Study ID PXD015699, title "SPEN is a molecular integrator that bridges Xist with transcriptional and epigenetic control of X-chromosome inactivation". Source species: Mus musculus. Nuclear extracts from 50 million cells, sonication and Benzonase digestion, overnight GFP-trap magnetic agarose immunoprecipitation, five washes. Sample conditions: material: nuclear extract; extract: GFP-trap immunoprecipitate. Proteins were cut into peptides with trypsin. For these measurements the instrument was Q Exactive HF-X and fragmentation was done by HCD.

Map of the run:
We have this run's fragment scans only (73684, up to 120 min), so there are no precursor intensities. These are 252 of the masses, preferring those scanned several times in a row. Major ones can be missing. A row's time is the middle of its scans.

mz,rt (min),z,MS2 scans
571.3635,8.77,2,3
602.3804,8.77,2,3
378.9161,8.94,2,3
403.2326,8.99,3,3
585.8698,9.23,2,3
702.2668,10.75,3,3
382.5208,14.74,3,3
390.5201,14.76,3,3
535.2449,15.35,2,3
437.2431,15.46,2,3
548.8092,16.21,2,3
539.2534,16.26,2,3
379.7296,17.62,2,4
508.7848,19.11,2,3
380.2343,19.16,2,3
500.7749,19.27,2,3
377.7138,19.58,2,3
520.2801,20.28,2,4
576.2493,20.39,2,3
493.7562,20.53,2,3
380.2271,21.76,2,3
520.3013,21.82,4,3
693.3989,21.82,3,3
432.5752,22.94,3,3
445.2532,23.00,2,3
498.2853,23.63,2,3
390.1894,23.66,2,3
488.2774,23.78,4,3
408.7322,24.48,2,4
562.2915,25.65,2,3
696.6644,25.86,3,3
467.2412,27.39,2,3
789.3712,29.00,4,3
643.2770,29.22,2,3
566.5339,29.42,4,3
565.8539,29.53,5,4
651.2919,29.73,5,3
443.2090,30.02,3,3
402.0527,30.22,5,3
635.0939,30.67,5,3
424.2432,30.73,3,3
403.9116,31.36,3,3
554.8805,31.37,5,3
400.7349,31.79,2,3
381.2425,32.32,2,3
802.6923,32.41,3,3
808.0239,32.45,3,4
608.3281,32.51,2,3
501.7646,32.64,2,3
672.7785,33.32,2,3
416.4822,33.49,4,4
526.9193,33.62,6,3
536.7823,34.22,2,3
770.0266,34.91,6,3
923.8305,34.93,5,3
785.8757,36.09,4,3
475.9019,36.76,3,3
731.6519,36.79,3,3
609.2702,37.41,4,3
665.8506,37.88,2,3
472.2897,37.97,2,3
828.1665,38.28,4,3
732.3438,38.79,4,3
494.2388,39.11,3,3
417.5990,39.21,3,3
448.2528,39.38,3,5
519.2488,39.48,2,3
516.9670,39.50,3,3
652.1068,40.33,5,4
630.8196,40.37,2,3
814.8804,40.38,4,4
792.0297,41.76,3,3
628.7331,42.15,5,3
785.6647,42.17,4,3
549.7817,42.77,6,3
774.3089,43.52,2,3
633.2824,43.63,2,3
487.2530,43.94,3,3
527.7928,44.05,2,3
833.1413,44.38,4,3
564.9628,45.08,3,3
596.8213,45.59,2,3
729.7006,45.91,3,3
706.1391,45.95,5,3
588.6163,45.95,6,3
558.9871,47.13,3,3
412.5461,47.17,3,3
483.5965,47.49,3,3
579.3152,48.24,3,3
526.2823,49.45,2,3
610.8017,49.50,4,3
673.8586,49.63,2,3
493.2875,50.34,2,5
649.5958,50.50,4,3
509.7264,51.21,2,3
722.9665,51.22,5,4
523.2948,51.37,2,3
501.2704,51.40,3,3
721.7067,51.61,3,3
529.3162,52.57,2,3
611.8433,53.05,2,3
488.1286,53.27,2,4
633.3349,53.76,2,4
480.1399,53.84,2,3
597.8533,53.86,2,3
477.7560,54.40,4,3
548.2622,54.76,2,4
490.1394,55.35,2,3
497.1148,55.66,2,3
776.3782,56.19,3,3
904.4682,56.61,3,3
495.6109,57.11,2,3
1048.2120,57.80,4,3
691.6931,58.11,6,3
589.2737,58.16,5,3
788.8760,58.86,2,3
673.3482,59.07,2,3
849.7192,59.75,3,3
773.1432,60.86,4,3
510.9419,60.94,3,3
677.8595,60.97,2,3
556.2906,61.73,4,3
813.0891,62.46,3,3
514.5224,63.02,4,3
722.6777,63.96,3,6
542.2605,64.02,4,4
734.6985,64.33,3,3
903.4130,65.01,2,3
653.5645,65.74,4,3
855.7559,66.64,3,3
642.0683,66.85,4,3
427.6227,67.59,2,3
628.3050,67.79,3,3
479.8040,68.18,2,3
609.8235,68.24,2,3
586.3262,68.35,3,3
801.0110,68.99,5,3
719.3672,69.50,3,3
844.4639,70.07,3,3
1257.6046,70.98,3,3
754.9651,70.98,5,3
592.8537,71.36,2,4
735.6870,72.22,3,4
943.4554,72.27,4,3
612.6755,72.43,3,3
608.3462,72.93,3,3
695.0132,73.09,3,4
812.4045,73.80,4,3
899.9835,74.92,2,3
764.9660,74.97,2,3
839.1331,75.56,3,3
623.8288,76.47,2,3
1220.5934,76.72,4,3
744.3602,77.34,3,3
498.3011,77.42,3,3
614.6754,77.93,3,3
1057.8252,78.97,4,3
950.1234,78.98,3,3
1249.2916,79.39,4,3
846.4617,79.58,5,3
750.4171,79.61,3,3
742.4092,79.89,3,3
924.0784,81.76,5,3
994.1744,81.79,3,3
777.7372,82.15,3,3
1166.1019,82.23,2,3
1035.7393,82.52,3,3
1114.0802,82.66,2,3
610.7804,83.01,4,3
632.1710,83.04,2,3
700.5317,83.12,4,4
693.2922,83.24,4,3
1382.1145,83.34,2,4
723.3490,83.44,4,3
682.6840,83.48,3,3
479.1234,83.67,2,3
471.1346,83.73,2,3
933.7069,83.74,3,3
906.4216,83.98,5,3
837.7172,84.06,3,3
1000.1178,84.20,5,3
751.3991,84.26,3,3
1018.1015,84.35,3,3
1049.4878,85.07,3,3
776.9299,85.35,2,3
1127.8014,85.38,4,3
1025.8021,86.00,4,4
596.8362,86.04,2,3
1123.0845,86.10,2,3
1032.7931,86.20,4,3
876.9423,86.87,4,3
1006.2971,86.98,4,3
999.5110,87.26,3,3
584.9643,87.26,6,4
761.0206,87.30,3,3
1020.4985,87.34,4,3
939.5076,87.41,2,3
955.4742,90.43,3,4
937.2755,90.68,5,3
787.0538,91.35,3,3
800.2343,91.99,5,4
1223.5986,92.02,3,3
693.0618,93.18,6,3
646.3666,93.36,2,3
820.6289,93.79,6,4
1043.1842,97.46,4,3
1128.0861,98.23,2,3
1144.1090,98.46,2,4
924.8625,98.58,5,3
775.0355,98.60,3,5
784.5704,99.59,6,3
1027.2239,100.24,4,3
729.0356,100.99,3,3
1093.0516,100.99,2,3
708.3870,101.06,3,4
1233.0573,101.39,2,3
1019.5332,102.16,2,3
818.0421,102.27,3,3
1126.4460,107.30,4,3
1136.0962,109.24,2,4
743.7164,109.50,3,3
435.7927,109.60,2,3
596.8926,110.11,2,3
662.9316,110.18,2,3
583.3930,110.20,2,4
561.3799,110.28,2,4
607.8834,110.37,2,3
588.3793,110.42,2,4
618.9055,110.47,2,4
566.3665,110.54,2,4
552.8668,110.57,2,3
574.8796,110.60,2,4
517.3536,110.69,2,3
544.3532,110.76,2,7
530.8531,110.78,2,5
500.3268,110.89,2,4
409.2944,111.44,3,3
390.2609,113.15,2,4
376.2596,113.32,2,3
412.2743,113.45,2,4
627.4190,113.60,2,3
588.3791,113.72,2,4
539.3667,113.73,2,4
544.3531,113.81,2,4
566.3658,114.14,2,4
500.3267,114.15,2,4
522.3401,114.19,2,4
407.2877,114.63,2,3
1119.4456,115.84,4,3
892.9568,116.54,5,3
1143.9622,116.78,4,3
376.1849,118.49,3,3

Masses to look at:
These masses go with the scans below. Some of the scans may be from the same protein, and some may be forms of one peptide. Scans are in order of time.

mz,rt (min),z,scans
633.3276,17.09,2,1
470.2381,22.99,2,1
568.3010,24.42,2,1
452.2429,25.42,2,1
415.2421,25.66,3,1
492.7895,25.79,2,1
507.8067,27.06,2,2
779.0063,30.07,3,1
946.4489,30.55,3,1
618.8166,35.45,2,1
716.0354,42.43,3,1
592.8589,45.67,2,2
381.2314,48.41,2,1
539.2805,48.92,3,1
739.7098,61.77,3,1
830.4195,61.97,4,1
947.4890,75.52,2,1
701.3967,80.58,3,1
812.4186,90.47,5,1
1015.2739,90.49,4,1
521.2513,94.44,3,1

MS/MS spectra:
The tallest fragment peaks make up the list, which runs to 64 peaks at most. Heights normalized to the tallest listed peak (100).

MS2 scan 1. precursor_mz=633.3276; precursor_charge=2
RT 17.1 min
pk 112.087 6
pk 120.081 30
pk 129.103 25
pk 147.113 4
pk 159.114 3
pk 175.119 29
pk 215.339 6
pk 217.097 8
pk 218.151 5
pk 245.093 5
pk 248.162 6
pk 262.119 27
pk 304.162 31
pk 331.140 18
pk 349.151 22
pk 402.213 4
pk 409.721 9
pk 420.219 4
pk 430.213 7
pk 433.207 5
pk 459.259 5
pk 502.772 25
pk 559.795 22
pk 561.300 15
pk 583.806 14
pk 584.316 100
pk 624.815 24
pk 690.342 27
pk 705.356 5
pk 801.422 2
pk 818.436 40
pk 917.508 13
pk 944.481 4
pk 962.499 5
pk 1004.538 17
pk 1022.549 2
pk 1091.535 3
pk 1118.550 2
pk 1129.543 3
Peak identities: 175.119 [y1]; 304.162 [y2]; 433.207 [y3]; 561.300 [y4]; 690.342 [y5]; 818.436 [y6]; 409.721 [y6++]; 917.508 [y7]; 459.259 [y7++]; 1004.538 [y8]; 502.772 [y8++]; 559.795 [y9++]; 262.119 [b2]; 349.151 [b3]; 705.356 [b6]; 962.499 [b8]; 1091.535 [b9]; 245.093 [b2-NH3]; 331.140 [b3-H2O]; 430.213 [b4-H2O]; 944.481 [b8-H2O]; 624.815 [precursor-NH3++]; 112.087 [imm(R-NH3)]; 120.081 [imm(F)]
Proposed peptide: FNSVKEKEER (confidence 99%)

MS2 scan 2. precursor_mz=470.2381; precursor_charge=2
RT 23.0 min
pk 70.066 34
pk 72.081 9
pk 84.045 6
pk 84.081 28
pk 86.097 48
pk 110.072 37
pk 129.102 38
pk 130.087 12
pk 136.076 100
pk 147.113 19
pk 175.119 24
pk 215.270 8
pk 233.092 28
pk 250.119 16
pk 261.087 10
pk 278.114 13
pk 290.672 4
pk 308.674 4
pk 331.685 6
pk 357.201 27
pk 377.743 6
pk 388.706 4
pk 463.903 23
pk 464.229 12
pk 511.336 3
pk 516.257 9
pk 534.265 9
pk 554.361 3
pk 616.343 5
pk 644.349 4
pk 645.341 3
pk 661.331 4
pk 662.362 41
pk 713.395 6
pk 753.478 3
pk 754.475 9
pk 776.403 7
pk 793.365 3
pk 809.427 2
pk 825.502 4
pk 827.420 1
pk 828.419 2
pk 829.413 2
Peak identities: 147.113 [y1]; 662.362 [y5]; 331.685 [y5++]; 776.403 [y6]; 388.706 [y6++]; 278.114 [b2]; 793.365 [b6]; 129.102 [y1-H2O]; 130.087 [y1-NH3]; 644.349 [y5-H2O]; 645.341 [y5-NH3]; 261.087 [b2-NH3]; 250.119 [a2]; 516.257 [int PRFD]; 70.066 [imm(P)]; 84.081 [imm(K-NH3)]; 136.076 [imm(Y)]
Proposed peptide: YNPRFDK (confidence 70%)

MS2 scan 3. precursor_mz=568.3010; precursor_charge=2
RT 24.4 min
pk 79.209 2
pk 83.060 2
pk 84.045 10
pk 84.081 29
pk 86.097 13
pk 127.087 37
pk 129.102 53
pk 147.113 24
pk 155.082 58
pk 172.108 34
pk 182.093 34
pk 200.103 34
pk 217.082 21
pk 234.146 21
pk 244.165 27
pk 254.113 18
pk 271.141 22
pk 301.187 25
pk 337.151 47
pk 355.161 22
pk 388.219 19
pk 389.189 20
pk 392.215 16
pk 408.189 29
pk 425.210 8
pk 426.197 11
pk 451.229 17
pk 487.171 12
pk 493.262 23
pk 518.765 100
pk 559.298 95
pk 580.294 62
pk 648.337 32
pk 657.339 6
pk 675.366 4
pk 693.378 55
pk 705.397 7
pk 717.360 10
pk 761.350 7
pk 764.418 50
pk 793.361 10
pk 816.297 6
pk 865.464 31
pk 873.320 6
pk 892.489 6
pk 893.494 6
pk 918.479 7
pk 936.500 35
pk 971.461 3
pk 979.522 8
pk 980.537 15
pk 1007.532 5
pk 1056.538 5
Peak identities: 147.113 [y1]; 234.146 [y2]; 392.215 [y4]; 493.262 [y5]; 580.294 [y6]; 693.378 [y7]; 764.418 [y8]; 865.464 [y9]; 936.500 [y10]; 1007.532 [y11]; 200.103 [b2]; 271.141 [b3]; 129.102 [y1-H2O]; 675.366 [y7-H2O]; 182.093 [b2-H2O]; 254.113 [b3-NH3]; 355.161 [b4-NH3]; 425.210 [b5-H2O]; 426.197 [b5-NH3]; 172.108 [a2]; 559.298 [precursor-H2O++]; 84.045 [imm(Q-NH3)]; 84.081 [imm(K-NH3)]; 86.097 [imm(L/I)]
Proposed peptide: QAATALSTGTSK (confidence 99%)

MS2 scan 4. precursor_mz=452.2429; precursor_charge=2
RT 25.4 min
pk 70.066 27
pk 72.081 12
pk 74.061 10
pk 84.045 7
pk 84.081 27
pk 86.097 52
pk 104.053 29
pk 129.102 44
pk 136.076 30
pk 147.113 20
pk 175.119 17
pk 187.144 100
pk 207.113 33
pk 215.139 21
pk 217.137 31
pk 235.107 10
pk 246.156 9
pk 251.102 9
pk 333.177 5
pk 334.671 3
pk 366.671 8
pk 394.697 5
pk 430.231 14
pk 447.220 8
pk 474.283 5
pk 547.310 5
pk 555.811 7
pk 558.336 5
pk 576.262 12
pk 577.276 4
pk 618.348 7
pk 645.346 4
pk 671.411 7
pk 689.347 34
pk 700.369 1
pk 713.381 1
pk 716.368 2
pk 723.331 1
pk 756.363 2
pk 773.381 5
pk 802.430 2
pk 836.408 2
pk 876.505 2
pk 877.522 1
Peak identities: 147.113 [y1]; 333.177 [y3]; 447.220 [y4]; 576.262 [y5]; 689.347 [y6]; 802.430 [y7]; 215.139 [b2]; 129.102 [y1-H2O]; 74.061 [a1]; 187.144 [a2]; 84.045 [imm(E-H2O)]; 84.081 [imm(K-NH3)]; 86.097 [imm(L/I)]
Proposed peptide: TLIENGEK (confidence 98%)

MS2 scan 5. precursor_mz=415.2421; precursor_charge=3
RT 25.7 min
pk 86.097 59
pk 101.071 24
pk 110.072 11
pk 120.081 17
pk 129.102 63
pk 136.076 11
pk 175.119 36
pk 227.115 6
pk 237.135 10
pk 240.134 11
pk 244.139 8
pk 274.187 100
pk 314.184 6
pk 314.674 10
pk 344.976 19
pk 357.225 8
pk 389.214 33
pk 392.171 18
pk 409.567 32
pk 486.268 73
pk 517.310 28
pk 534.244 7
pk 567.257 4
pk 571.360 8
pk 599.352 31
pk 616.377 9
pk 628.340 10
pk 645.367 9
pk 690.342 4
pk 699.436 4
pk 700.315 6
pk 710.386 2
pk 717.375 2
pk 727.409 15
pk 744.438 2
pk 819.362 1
Peak identities: 175.119 [y1]; 274.187 [y2]; 389.214 [y3]; 517.310 [y4]; 645.367 [y5]; 244.139 [b2]; 357.225 [b3]; 486.268 [b4]; 599.352 [b5]; 727.409 [b6]; 628.340 [y5-NH3]; 314.184 [y5-H2O++]; 314.674 [y5-NH3++]; 227.115 [b2-NH3]; 710.386 [b6-NH3]; 571.360 [a5]; 409.567 [precursor-NH3+++]; 86.097 [imm(L/I)]; 101.071 [imm(Q)]
Proposed peptide: SRLELQKDVR (confidence 99%)

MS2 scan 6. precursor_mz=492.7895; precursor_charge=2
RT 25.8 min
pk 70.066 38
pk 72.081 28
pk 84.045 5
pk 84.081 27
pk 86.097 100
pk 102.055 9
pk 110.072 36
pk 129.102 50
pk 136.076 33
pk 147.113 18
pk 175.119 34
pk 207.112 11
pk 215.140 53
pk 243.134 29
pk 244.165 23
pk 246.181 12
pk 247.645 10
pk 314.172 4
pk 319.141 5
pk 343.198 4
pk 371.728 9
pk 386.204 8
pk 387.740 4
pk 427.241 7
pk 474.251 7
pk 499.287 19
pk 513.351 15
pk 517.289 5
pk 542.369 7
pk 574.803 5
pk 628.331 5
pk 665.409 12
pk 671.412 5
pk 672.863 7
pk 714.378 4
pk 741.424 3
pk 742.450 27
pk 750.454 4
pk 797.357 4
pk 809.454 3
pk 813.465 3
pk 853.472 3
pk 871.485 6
Peak identities: 147.113 [y1]; 244.165 [y2]; 542.369 [y5]; 671.412 [y6]; 742.450 [y7]; 371.728 [y7++]; 871.485 [y8]; 243.134 [b2]; 314.172 [b3]; 628.331 [b6]; 741.424 [b7]; 129.102 [y1-H2O]; 853.472 [y8-H2O]; 427.241 [y8-H2O++]; 215.140 [a2]; 386.204 [int AEGK]; 70.066 [imm(P)]; 84.045 [imm(E-H2O)]; 84.081 [imm(K-NH3)]; 86.097 [imm(L/I)]; 102.055 [imm(E)]
Proposed peptide: LEAEGKIPK (confidence 99%)

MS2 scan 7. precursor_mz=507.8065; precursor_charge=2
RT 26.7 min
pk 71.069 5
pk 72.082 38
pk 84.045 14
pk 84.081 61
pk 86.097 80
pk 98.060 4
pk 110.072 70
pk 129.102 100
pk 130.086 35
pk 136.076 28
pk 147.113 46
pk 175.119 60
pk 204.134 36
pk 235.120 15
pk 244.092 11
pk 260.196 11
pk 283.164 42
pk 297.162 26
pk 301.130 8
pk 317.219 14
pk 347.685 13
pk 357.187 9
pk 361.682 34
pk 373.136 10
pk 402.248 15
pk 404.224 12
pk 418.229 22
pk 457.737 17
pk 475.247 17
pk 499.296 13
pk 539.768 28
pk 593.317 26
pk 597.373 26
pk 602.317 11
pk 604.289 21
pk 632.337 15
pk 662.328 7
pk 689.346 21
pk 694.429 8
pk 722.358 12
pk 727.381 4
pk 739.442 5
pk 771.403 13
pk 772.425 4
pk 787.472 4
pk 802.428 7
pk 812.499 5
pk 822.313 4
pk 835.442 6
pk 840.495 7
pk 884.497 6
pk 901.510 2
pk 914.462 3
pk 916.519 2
Peak identities: 175.119 [y1]; 404.224 [y4]; 632.337 [y6]; 901.510 [y8]; 739.442 [b7]; 840.495 [b8]; 771.403 [y7-NH3]; 884.497 [y8-NH3]; 812.499 [a8]; 499.296 [precursor-NH3++]; 72.082 [imm(V)]; 84.045 [imm(E-H2O)]; 86.097 [imm(L/I)]
Proposed peptide: LLREVAGTR (confidence 75%)

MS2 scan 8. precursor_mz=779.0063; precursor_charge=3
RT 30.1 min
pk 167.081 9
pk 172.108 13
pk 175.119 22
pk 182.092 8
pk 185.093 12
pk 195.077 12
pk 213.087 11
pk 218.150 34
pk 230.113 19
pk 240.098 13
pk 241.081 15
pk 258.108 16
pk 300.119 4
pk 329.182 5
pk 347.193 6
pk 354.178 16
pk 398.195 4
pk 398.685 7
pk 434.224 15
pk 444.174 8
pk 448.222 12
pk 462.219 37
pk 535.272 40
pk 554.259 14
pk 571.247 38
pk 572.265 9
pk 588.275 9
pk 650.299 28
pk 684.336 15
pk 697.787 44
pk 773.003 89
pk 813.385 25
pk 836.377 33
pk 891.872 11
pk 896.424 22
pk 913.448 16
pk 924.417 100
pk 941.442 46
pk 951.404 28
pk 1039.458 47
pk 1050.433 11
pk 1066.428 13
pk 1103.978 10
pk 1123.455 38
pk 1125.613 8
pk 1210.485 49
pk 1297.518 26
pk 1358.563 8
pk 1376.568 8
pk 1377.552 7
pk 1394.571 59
Peak identities: 218.150 [y2]; 347.193 [y3]; 434.224 [y4]; 535.272 [y5]; 650.299 [y6]; 836.377 [y7]; 951.404 [y8]; 1066.428 [y9]; 1123.455 [y10]; 1210.485 [y11]; 1297.518 [y12]; 1394.571 [y13]; 697.787 [y13++]; 1039.458 [y20++]; 1103.978 [y21++]; 258.108 [b2]; 588.275 [b5]; 813.385 [b8]; 941.442 [b9]; 329.182 [y3-H2O]; 1376.568 [y13-H2O]; 1377.552 [y13-NH3]; 240.098 [b2-H2O]; 241.081 [b2-NH3]; 571.247 [b5-NH3]; 398.195 [b8-H2O++]; 398.685 [b8-NH3++]; 924.417 [b9-NH3]; 462.219 [b9-H2O++]; 554.259 [b11-H2O++]; 891.872 [b17-H2O++]; 1050.433 [b20-H2O++]; 230.113 [a2]; 913.448 [a9]; 773.003 [precursor-H2O+++]; 167.081 [int PS-H2O]; 185.093 [int PS]; 354.178 [int PGAQ]; 444.174 [int PSSGD]
Proposed peptide: QESSRPGAQPSSGDDWDTSEAK (confidence 99%)

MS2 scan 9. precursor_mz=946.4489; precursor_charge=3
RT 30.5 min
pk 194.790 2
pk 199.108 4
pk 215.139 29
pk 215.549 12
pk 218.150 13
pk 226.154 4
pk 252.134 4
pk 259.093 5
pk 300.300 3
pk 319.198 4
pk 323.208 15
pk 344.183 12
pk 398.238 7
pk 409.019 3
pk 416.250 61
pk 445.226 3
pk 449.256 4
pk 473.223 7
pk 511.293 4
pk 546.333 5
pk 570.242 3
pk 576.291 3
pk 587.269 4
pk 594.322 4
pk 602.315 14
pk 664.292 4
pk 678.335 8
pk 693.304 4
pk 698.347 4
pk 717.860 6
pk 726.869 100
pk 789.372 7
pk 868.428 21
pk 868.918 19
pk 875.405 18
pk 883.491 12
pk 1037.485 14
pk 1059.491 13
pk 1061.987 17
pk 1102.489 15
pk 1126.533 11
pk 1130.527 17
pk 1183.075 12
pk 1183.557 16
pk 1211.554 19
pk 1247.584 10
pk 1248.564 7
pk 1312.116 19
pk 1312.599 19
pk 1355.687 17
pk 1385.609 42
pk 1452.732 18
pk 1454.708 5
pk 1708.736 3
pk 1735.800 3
Peak identities: 218.150 [y2]; 319.198 [y3]; 416.250 [y4]; 602.315 [y6]; 1059.491 [y10]; 1130.527 [y11]; 1355.687 [y13]; 678.335 [y13++]; 1452.732 [y14]; 726.869 [y14++]; 868.428 [y17++]; 1061.987 [y20++]; 1183.075 [y22++]; 1247.584 [y23++]; 1312.116 [y24++]; 215.139 [b2]; 344.183 [b3]; 473.223 [b4]; 587.269 [b5]; 1102.489 [b9]; 1385.609 [b12]; 693.304 [b12++]; 1211.554 [b22++]; 398.238 [y4-H2O]; 717.860 [y14-H2O++]; 570.242 [b5-NH3]; 698.347 [b6-NH3]; 445.226 [a4]; 199.108 [int PT]; 226.154 [int PK]; 259.093 [int EE]; 323.208 [int PPK]; 594.322 [int PPKAEA]
Proposed peptide: TLEENKEEEGPEPPKAEAQEGEPTAK (confidence 99%)

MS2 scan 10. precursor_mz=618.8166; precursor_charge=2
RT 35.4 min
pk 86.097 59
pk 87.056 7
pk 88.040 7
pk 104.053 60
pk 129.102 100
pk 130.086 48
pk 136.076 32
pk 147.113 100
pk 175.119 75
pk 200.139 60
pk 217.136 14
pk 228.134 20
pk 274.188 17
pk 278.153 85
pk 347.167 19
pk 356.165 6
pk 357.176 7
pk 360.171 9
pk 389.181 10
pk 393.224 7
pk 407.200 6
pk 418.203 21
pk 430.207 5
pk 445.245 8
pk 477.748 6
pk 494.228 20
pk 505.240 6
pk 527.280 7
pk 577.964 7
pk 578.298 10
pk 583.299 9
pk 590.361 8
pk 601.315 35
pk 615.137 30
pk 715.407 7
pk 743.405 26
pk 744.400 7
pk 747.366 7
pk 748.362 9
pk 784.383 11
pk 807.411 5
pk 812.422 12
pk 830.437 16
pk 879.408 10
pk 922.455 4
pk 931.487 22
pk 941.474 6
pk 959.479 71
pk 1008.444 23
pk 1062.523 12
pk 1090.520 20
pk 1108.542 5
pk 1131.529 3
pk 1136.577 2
Peak identities: 147.113 [y1]; 278.153 [y2]; 407.200 [y3]; 494.228 [y4]; 922.455 [y8]; 583.299 [y10++]; 430.207 [b4]; 743.405 [b7]; 830.437 [b8]; 959.479 [b9]; 1090.520 [b10]; 129.102 [y1-H2O]; 130.086 [y1-NH3]; 389.181 [y3-H2O]; 812.422 [b8-H2O]; 941.474 [b9-H2O]; 715.407 [a7]; 931.487 [a9]; 1062.523 [a10]; 86.097 [imm(L/I)]; 88.040 [imm(D)]; 104.053 [imm(M)]
Proposed peptide: ASRDSILSEMK (confidence 99%)

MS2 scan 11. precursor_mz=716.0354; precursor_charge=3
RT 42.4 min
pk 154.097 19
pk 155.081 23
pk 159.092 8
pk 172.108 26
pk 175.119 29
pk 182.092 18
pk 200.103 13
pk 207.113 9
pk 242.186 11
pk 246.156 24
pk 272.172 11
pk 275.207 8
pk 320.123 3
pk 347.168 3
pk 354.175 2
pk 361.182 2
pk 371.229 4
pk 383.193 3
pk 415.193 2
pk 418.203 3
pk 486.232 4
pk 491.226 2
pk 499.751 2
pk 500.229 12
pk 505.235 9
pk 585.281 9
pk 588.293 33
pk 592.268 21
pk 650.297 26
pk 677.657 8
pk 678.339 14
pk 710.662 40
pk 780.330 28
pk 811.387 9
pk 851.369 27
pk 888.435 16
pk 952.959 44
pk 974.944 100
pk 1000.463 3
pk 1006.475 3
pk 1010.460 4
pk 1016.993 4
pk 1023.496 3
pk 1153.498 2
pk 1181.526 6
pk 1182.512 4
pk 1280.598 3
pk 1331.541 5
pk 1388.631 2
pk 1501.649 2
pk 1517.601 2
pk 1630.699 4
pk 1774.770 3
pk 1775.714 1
Peak identities: 275.207 [y2]; 1006.475 [y8]; 888.435 [y15++]; 952.959 [y16++]; 1016.993 [y17++]; 678.339 [y17+++]; 242.186 [b2]; 371.229 [b3]; 585.281 [b6-NH3]; 159.092 [imm(W)]
Proposed peptide: IKEGSSRPVWSDDDWLKK (confidence 90%)

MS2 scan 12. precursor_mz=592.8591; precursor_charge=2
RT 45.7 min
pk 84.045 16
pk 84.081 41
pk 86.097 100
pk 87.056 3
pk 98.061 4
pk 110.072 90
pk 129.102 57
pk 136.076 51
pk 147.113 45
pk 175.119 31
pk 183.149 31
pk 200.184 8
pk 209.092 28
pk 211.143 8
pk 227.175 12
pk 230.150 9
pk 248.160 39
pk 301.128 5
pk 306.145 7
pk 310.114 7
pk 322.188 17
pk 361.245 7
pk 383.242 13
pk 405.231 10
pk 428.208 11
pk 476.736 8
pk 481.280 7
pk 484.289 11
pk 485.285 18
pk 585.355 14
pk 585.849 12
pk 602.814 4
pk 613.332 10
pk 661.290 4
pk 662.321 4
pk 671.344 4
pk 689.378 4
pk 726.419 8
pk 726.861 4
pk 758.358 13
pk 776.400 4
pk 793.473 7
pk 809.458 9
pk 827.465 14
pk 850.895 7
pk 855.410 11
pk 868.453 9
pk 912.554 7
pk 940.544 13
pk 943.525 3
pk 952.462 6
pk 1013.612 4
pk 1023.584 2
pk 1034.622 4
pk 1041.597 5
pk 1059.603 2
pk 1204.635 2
Peak identities: -
Proposed peptide: unassigned

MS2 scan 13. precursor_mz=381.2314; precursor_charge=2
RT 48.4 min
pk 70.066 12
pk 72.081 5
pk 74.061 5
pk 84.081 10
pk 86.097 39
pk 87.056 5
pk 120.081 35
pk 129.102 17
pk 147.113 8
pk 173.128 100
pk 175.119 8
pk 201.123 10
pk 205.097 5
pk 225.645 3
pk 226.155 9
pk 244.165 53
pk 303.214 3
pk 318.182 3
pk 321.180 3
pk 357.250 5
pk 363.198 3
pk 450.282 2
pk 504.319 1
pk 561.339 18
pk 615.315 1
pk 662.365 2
Peak identities: 147.113 [y1]; 244.165 [y2]; 357.250 [y3]; 504.319 [y4]; 561.339 [y5]; 201.123 [b2]; 129.102 [y1-H2O]; 226.155 [y2-H2O]; 173.128 [a2]; 205.097 [int GF]; 318.182 [int IGF]; 70.066 [imm(P)]; 84.081 [imm(K-NH3)]; 86.097 [imm(L/I)]; 120.081 [imm(F)]
Proposed peptide: SIGFLPK (confidence 99%)

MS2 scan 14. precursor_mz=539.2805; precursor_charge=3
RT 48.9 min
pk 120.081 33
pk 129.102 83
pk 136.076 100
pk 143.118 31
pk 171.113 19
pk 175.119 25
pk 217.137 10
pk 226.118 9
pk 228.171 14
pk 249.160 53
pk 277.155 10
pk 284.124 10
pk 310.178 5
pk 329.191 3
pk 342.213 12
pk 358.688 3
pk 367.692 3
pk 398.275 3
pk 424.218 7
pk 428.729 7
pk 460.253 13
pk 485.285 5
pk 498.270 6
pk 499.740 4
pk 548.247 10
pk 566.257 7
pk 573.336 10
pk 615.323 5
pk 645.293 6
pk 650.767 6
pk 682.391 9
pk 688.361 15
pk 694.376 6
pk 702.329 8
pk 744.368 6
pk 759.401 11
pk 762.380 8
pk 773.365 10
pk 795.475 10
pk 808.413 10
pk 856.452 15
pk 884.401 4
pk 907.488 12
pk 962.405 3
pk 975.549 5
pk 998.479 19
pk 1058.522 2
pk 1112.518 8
Peak identities: 310.178 [y2]; 424.218 [y3]; 702.329 [y5]; 773.365 [y6]; 998.479 [y8]; 499.740 [y8++]; 1112.518 [y9]; 277.155 [b2]; 129.102 [y1-H2O]; 884.401 [y7-NH3]; 548.247 [y9-NH3++]; 249.160 [a2]; 226.118 [int PQ]; 228.171 [int VK]; 342.213 [int VKN]; 120.081 [imm(F)]; 136.076 [imm(Y)]
Proposed peptide: YIVKNPQAFMNYK (confidence 99%)

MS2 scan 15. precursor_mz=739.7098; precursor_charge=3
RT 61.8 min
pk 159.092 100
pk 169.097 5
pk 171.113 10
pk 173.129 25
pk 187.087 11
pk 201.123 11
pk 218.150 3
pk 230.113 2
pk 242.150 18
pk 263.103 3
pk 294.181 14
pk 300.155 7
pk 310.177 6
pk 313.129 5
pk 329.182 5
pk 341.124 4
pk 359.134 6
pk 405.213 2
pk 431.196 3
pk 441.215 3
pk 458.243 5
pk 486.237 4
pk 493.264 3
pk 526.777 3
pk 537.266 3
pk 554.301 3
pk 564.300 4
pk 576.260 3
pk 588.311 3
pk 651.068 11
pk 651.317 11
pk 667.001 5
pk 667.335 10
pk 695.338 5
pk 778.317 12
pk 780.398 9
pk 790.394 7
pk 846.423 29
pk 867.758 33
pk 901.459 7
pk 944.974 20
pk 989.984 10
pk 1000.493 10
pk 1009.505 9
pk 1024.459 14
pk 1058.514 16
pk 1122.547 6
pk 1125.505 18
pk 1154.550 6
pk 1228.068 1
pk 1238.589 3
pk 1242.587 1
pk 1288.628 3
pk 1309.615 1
Peak identities: 1288.628 [y11]; 780.398 [y14++]; 901.459 [y16++]; 944.974 [y17++]; 201.123 [b2]; 329.182 [b3]; 1000.493 [y18-NH3++]; 173.129 [a2]
Proposed peptide: SLQSLEASLHAMESTRESLK (confidence 90%)

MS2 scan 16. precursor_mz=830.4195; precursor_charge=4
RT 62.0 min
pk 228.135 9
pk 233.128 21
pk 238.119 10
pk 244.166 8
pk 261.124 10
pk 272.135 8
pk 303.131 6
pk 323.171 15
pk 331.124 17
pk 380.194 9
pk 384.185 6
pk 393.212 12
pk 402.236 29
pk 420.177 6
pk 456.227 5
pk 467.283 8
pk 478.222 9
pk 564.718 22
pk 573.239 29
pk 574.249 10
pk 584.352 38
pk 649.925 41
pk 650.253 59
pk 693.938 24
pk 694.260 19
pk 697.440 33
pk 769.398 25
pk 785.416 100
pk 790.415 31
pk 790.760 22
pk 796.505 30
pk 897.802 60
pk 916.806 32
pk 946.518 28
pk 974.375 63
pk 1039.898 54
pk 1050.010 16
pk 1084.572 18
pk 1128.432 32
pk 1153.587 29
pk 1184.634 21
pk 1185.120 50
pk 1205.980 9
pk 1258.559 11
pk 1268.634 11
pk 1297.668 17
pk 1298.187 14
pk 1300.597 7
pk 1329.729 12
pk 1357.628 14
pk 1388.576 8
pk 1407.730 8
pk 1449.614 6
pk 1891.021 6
Peak identities: 402.236 [y4]; 785.416 [y8]; 393.212 [y8++]; 1084.572 [y11]; 331.124 [b4]; 1258.559 [b14]; 1357.628 [b15]; 303.131 [a4]
Proposed peptide: SDGAIGHYSGGGQAVKEWLLAHEGIPTGQPASK (confidence 60%)

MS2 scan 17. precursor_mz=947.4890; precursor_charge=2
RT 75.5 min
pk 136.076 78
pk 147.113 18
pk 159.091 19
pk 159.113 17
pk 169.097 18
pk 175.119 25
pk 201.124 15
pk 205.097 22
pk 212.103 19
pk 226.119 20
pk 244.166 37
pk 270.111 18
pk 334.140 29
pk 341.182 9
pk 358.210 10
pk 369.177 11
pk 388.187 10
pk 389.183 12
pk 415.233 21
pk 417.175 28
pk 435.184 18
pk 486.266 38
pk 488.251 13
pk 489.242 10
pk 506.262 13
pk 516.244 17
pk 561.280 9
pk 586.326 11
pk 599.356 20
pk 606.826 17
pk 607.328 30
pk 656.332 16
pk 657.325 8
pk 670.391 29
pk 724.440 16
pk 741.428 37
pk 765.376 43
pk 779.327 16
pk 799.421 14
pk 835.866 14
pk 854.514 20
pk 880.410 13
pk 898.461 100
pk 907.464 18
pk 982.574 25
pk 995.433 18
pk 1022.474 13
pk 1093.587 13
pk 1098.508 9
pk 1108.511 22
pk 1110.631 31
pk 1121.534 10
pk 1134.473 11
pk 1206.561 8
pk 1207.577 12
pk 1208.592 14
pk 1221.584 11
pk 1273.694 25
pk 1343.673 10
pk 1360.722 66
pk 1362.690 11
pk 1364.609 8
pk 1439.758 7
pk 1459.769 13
Peak identities: 147.113 [y1]; 244.166 [y2]; 358.210 [y3]; 415.233 [y4]; 486.266 [y5]; 599.356 [y6]; 670.391 [y7]; 741.428 [y8]; 854.514 [y9]; 982.574 [y10]; 1110.631 [y11]; 1273.694 [y12]; 1360.722 [y13]; 205.097 [b2]; 334.140 [b3]; 435.184 [b4]; 341.182 [y3-NH3]; 1093.587 [y11-NH3]; 417.175 [b4-H2O]; 516.244 [b5-H2O]; 1022.474 [b9-H2O]; 1207.577 [b11-NH3]; 201.124 [int TV]; 212.103 [int NP]; 136.076 [imm(Y)]
Proposed peptide: FGETVSYQQLAALAGNPK (confidence 99%)

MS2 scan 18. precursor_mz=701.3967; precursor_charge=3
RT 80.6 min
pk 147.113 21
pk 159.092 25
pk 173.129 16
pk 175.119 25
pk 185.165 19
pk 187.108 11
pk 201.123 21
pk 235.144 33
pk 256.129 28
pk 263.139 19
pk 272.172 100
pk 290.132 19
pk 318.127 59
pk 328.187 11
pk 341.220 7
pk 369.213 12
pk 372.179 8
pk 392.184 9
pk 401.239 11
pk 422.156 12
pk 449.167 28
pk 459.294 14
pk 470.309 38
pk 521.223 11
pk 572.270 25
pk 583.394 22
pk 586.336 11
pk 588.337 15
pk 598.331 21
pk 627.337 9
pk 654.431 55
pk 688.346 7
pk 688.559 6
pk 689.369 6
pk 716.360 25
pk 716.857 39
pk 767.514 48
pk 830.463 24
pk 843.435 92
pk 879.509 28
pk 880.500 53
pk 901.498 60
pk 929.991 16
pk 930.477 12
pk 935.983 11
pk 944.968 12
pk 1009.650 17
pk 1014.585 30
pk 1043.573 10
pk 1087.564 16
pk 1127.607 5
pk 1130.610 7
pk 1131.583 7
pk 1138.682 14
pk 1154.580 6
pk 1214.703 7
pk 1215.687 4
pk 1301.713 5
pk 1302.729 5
Peak identities: 175.119 [y1]; 272.172 [y2]; 401.239 [y6++]; 263.139 [b2]; 1301.713 [b11]; 235.144 [a2]
Proposed peptide: YVAICKPLHYLIIM[Oxidation]RPR (confidence 50%)
Apparently also in the isolation window: VYEELLAIPVVR [z=2] - 392.184 [b3]; 470.309 [y4]; 521.223 [b4]; 583.394 [y5]; 654.431 [y6]; 767.514 [y7]; 1138.682 [y10]

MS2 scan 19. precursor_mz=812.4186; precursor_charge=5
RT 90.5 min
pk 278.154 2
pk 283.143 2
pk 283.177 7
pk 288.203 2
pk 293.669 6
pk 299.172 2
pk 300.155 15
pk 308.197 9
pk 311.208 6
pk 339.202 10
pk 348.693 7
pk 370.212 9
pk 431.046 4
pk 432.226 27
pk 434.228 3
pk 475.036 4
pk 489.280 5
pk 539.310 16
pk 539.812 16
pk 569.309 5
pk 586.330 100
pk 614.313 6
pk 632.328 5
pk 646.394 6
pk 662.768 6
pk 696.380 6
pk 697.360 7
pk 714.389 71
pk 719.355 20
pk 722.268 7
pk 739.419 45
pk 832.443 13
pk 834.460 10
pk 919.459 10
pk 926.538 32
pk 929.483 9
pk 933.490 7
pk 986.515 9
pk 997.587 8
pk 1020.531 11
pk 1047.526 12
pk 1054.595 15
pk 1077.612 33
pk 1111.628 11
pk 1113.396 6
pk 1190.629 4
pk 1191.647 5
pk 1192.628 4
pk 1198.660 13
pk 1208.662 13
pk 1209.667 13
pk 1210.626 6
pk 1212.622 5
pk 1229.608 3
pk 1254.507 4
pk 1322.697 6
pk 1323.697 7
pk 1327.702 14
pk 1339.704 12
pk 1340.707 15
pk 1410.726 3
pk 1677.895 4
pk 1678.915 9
Peak identities: 632.328 [y5]; 719.355 [y6]; 832.443 [y7]; 1047.526 [y9]; 929.483 [b9]; 569.309 [b11++]; 614.313 [y5-H2O]; 1322.697 [y24-NH3++]
Proposed peptide: SLQSLEASLHAMESTRESLKAELGTDLLSQLSLEDQK (confidence 60%)

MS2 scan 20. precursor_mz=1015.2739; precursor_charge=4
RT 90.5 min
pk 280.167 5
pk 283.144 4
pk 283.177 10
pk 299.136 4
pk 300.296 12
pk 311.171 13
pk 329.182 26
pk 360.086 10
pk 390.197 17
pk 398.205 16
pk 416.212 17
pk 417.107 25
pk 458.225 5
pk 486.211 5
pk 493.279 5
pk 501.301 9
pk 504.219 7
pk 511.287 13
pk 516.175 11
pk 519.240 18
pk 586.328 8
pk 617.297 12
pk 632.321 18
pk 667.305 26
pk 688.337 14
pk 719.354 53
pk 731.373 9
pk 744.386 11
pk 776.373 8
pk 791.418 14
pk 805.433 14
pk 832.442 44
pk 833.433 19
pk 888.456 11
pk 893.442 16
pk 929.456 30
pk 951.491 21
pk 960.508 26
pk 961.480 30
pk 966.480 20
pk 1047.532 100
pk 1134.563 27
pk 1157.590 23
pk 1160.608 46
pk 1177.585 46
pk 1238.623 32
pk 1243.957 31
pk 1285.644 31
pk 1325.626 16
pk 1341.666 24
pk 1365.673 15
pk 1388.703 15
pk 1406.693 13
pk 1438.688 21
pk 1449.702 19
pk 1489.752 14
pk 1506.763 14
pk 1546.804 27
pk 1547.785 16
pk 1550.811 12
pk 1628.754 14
Peak identities: 390.197 [y3]; 519.240 [y4]; 632.321 [y5]; 719.354 [y6]; 832.442 [y7]; 960.508 [y8]; 1047.532 [y9]; 1160.608 [y10]; 1388.703 [y12]; 1489.752 [y13]; 1546.804 [y14]; 1243.957 [y34+++]; 329.182 [b3]; 416.212 [b4]; 1449.702 [b27++]; 311.171 [b3-H2O]; 398.205 [b4-H2O]; 511.287 [b5-H2O]; 458.225 [int QSLE]
Proposed peptide: SLQSLEASLHAMESTRESLKAELGTDLLSQLSLEDQK (confidence 90%)

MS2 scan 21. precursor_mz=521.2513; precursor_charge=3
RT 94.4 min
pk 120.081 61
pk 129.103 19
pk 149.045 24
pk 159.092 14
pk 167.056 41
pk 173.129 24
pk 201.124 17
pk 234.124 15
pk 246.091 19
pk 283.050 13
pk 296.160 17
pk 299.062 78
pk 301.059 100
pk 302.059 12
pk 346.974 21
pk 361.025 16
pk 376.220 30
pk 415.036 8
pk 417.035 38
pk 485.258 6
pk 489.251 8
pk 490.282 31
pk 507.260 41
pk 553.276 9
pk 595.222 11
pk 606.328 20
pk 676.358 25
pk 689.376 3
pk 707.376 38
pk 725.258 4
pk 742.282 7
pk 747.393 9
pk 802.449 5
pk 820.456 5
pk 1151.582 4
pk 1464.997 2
Peak identities: 376.220 [y3]; 507.260 [y4]; 606.328 [y5]; 707.376 [y6]; 820.456 [y7]; 246.091 [b2]; 595.222 [b5]; 742.282 [b6]; 129.103 [y1-H2O]; 489.251 [y4-H2O]; 802.449 [y7-H2O]; 1151.582 [y10-H2O]; 725.258 [b6-NH3]; 120.081 [imm(F)]
Proposed peptide: MNFSDFLTVMTQK (confidence 99%)

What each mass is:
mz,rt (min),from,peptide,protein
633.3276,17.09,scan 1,FNSVKEKEER,Smc3
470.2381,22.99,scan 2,YNPRFDK (uncertain),"Smc3, if the peptide is right"
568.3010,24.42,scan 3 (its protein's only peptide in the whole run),QAATALSTGTSK,Siah1b (rests on one peptide)
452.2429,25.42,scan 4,TLIENGEK,Nup62
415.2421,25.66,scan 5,SRLELQKDVR,Smc3
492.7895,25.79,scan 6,LEAEGKIPK,Nfya
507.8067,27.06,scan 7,LLREVAGTR (uncertain),"Smc3, if the peptide is right"
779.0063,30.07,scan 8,QESSRPGAQPSSGDDWDTSEAK,Gtf3c1
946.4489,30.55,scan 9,TLEENKEEEGPEPPKAEAQEGEPTAK,Ppie
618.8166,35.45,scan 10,ASRDSILSEMK,Smc3
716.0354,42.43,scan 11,IKEGSSRPVWSDDDWLKK,Ppie
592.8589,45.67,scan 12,unlabelled,-
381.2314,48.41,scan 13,SIGFLPK,Gtf3c1
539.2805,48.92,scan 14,YIVKNPQAFMNYK,Gtf3c1
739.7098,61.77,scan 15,SLQSLEASLHAMESTRESLK,Smc3
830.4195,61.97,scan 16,SDGAIGHYSGGGQAVKEWLLAHEGIPTGQPASK (uncertain),"Mgmt, if the peptide is right"
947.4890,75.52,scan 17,FGETVSYQQLAALAGNPK,Mgmt
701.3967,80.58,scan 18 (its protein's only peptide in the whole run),YVAICKPLHYLIIM[Oxidation]RPR (uncertain),"Olfactory receptor (Q8VER7), if the peptide is right (rests on one peptide)"
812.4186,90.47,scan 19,SLQSLEASLHAMESTRESLKAELGTDLLSQLSLEDQK (uncertain),"Smc3, if the peptide is right"
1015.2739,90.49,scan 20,SLQSLEASLHAMESTRESLKAELGTDLLSQLSLEDQK,Smc3
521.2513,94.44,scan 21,MNFSDFLTVMTQK,Cetn2

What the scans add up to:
- Scans 1, 5, 10, 15 and 20: 5 peptides of Structural maintenance of chromosomes protein 3 (Smc3, Q9CW03). These scans cover residues 351-360, 674-683, 730-740 and 759-795 of its 1217 residues. Scans 2, 7 and 19 may belong here too.
- Scans 8, 13 and 14: 3 peptides of General transcription factor 3C polypeptide 1 (Gtf3c1, Q8K284). These scans cover residues 790-796, 834-855 and 1316-1328 of its 2101 residues.
- Scans 9 and 11: 2 peptides of Peptidyl-prolyl cis-trans isomerase E (Ppie, Q9QZH3). These scans cover residues 87-104 and 109-134 of its 301 residues.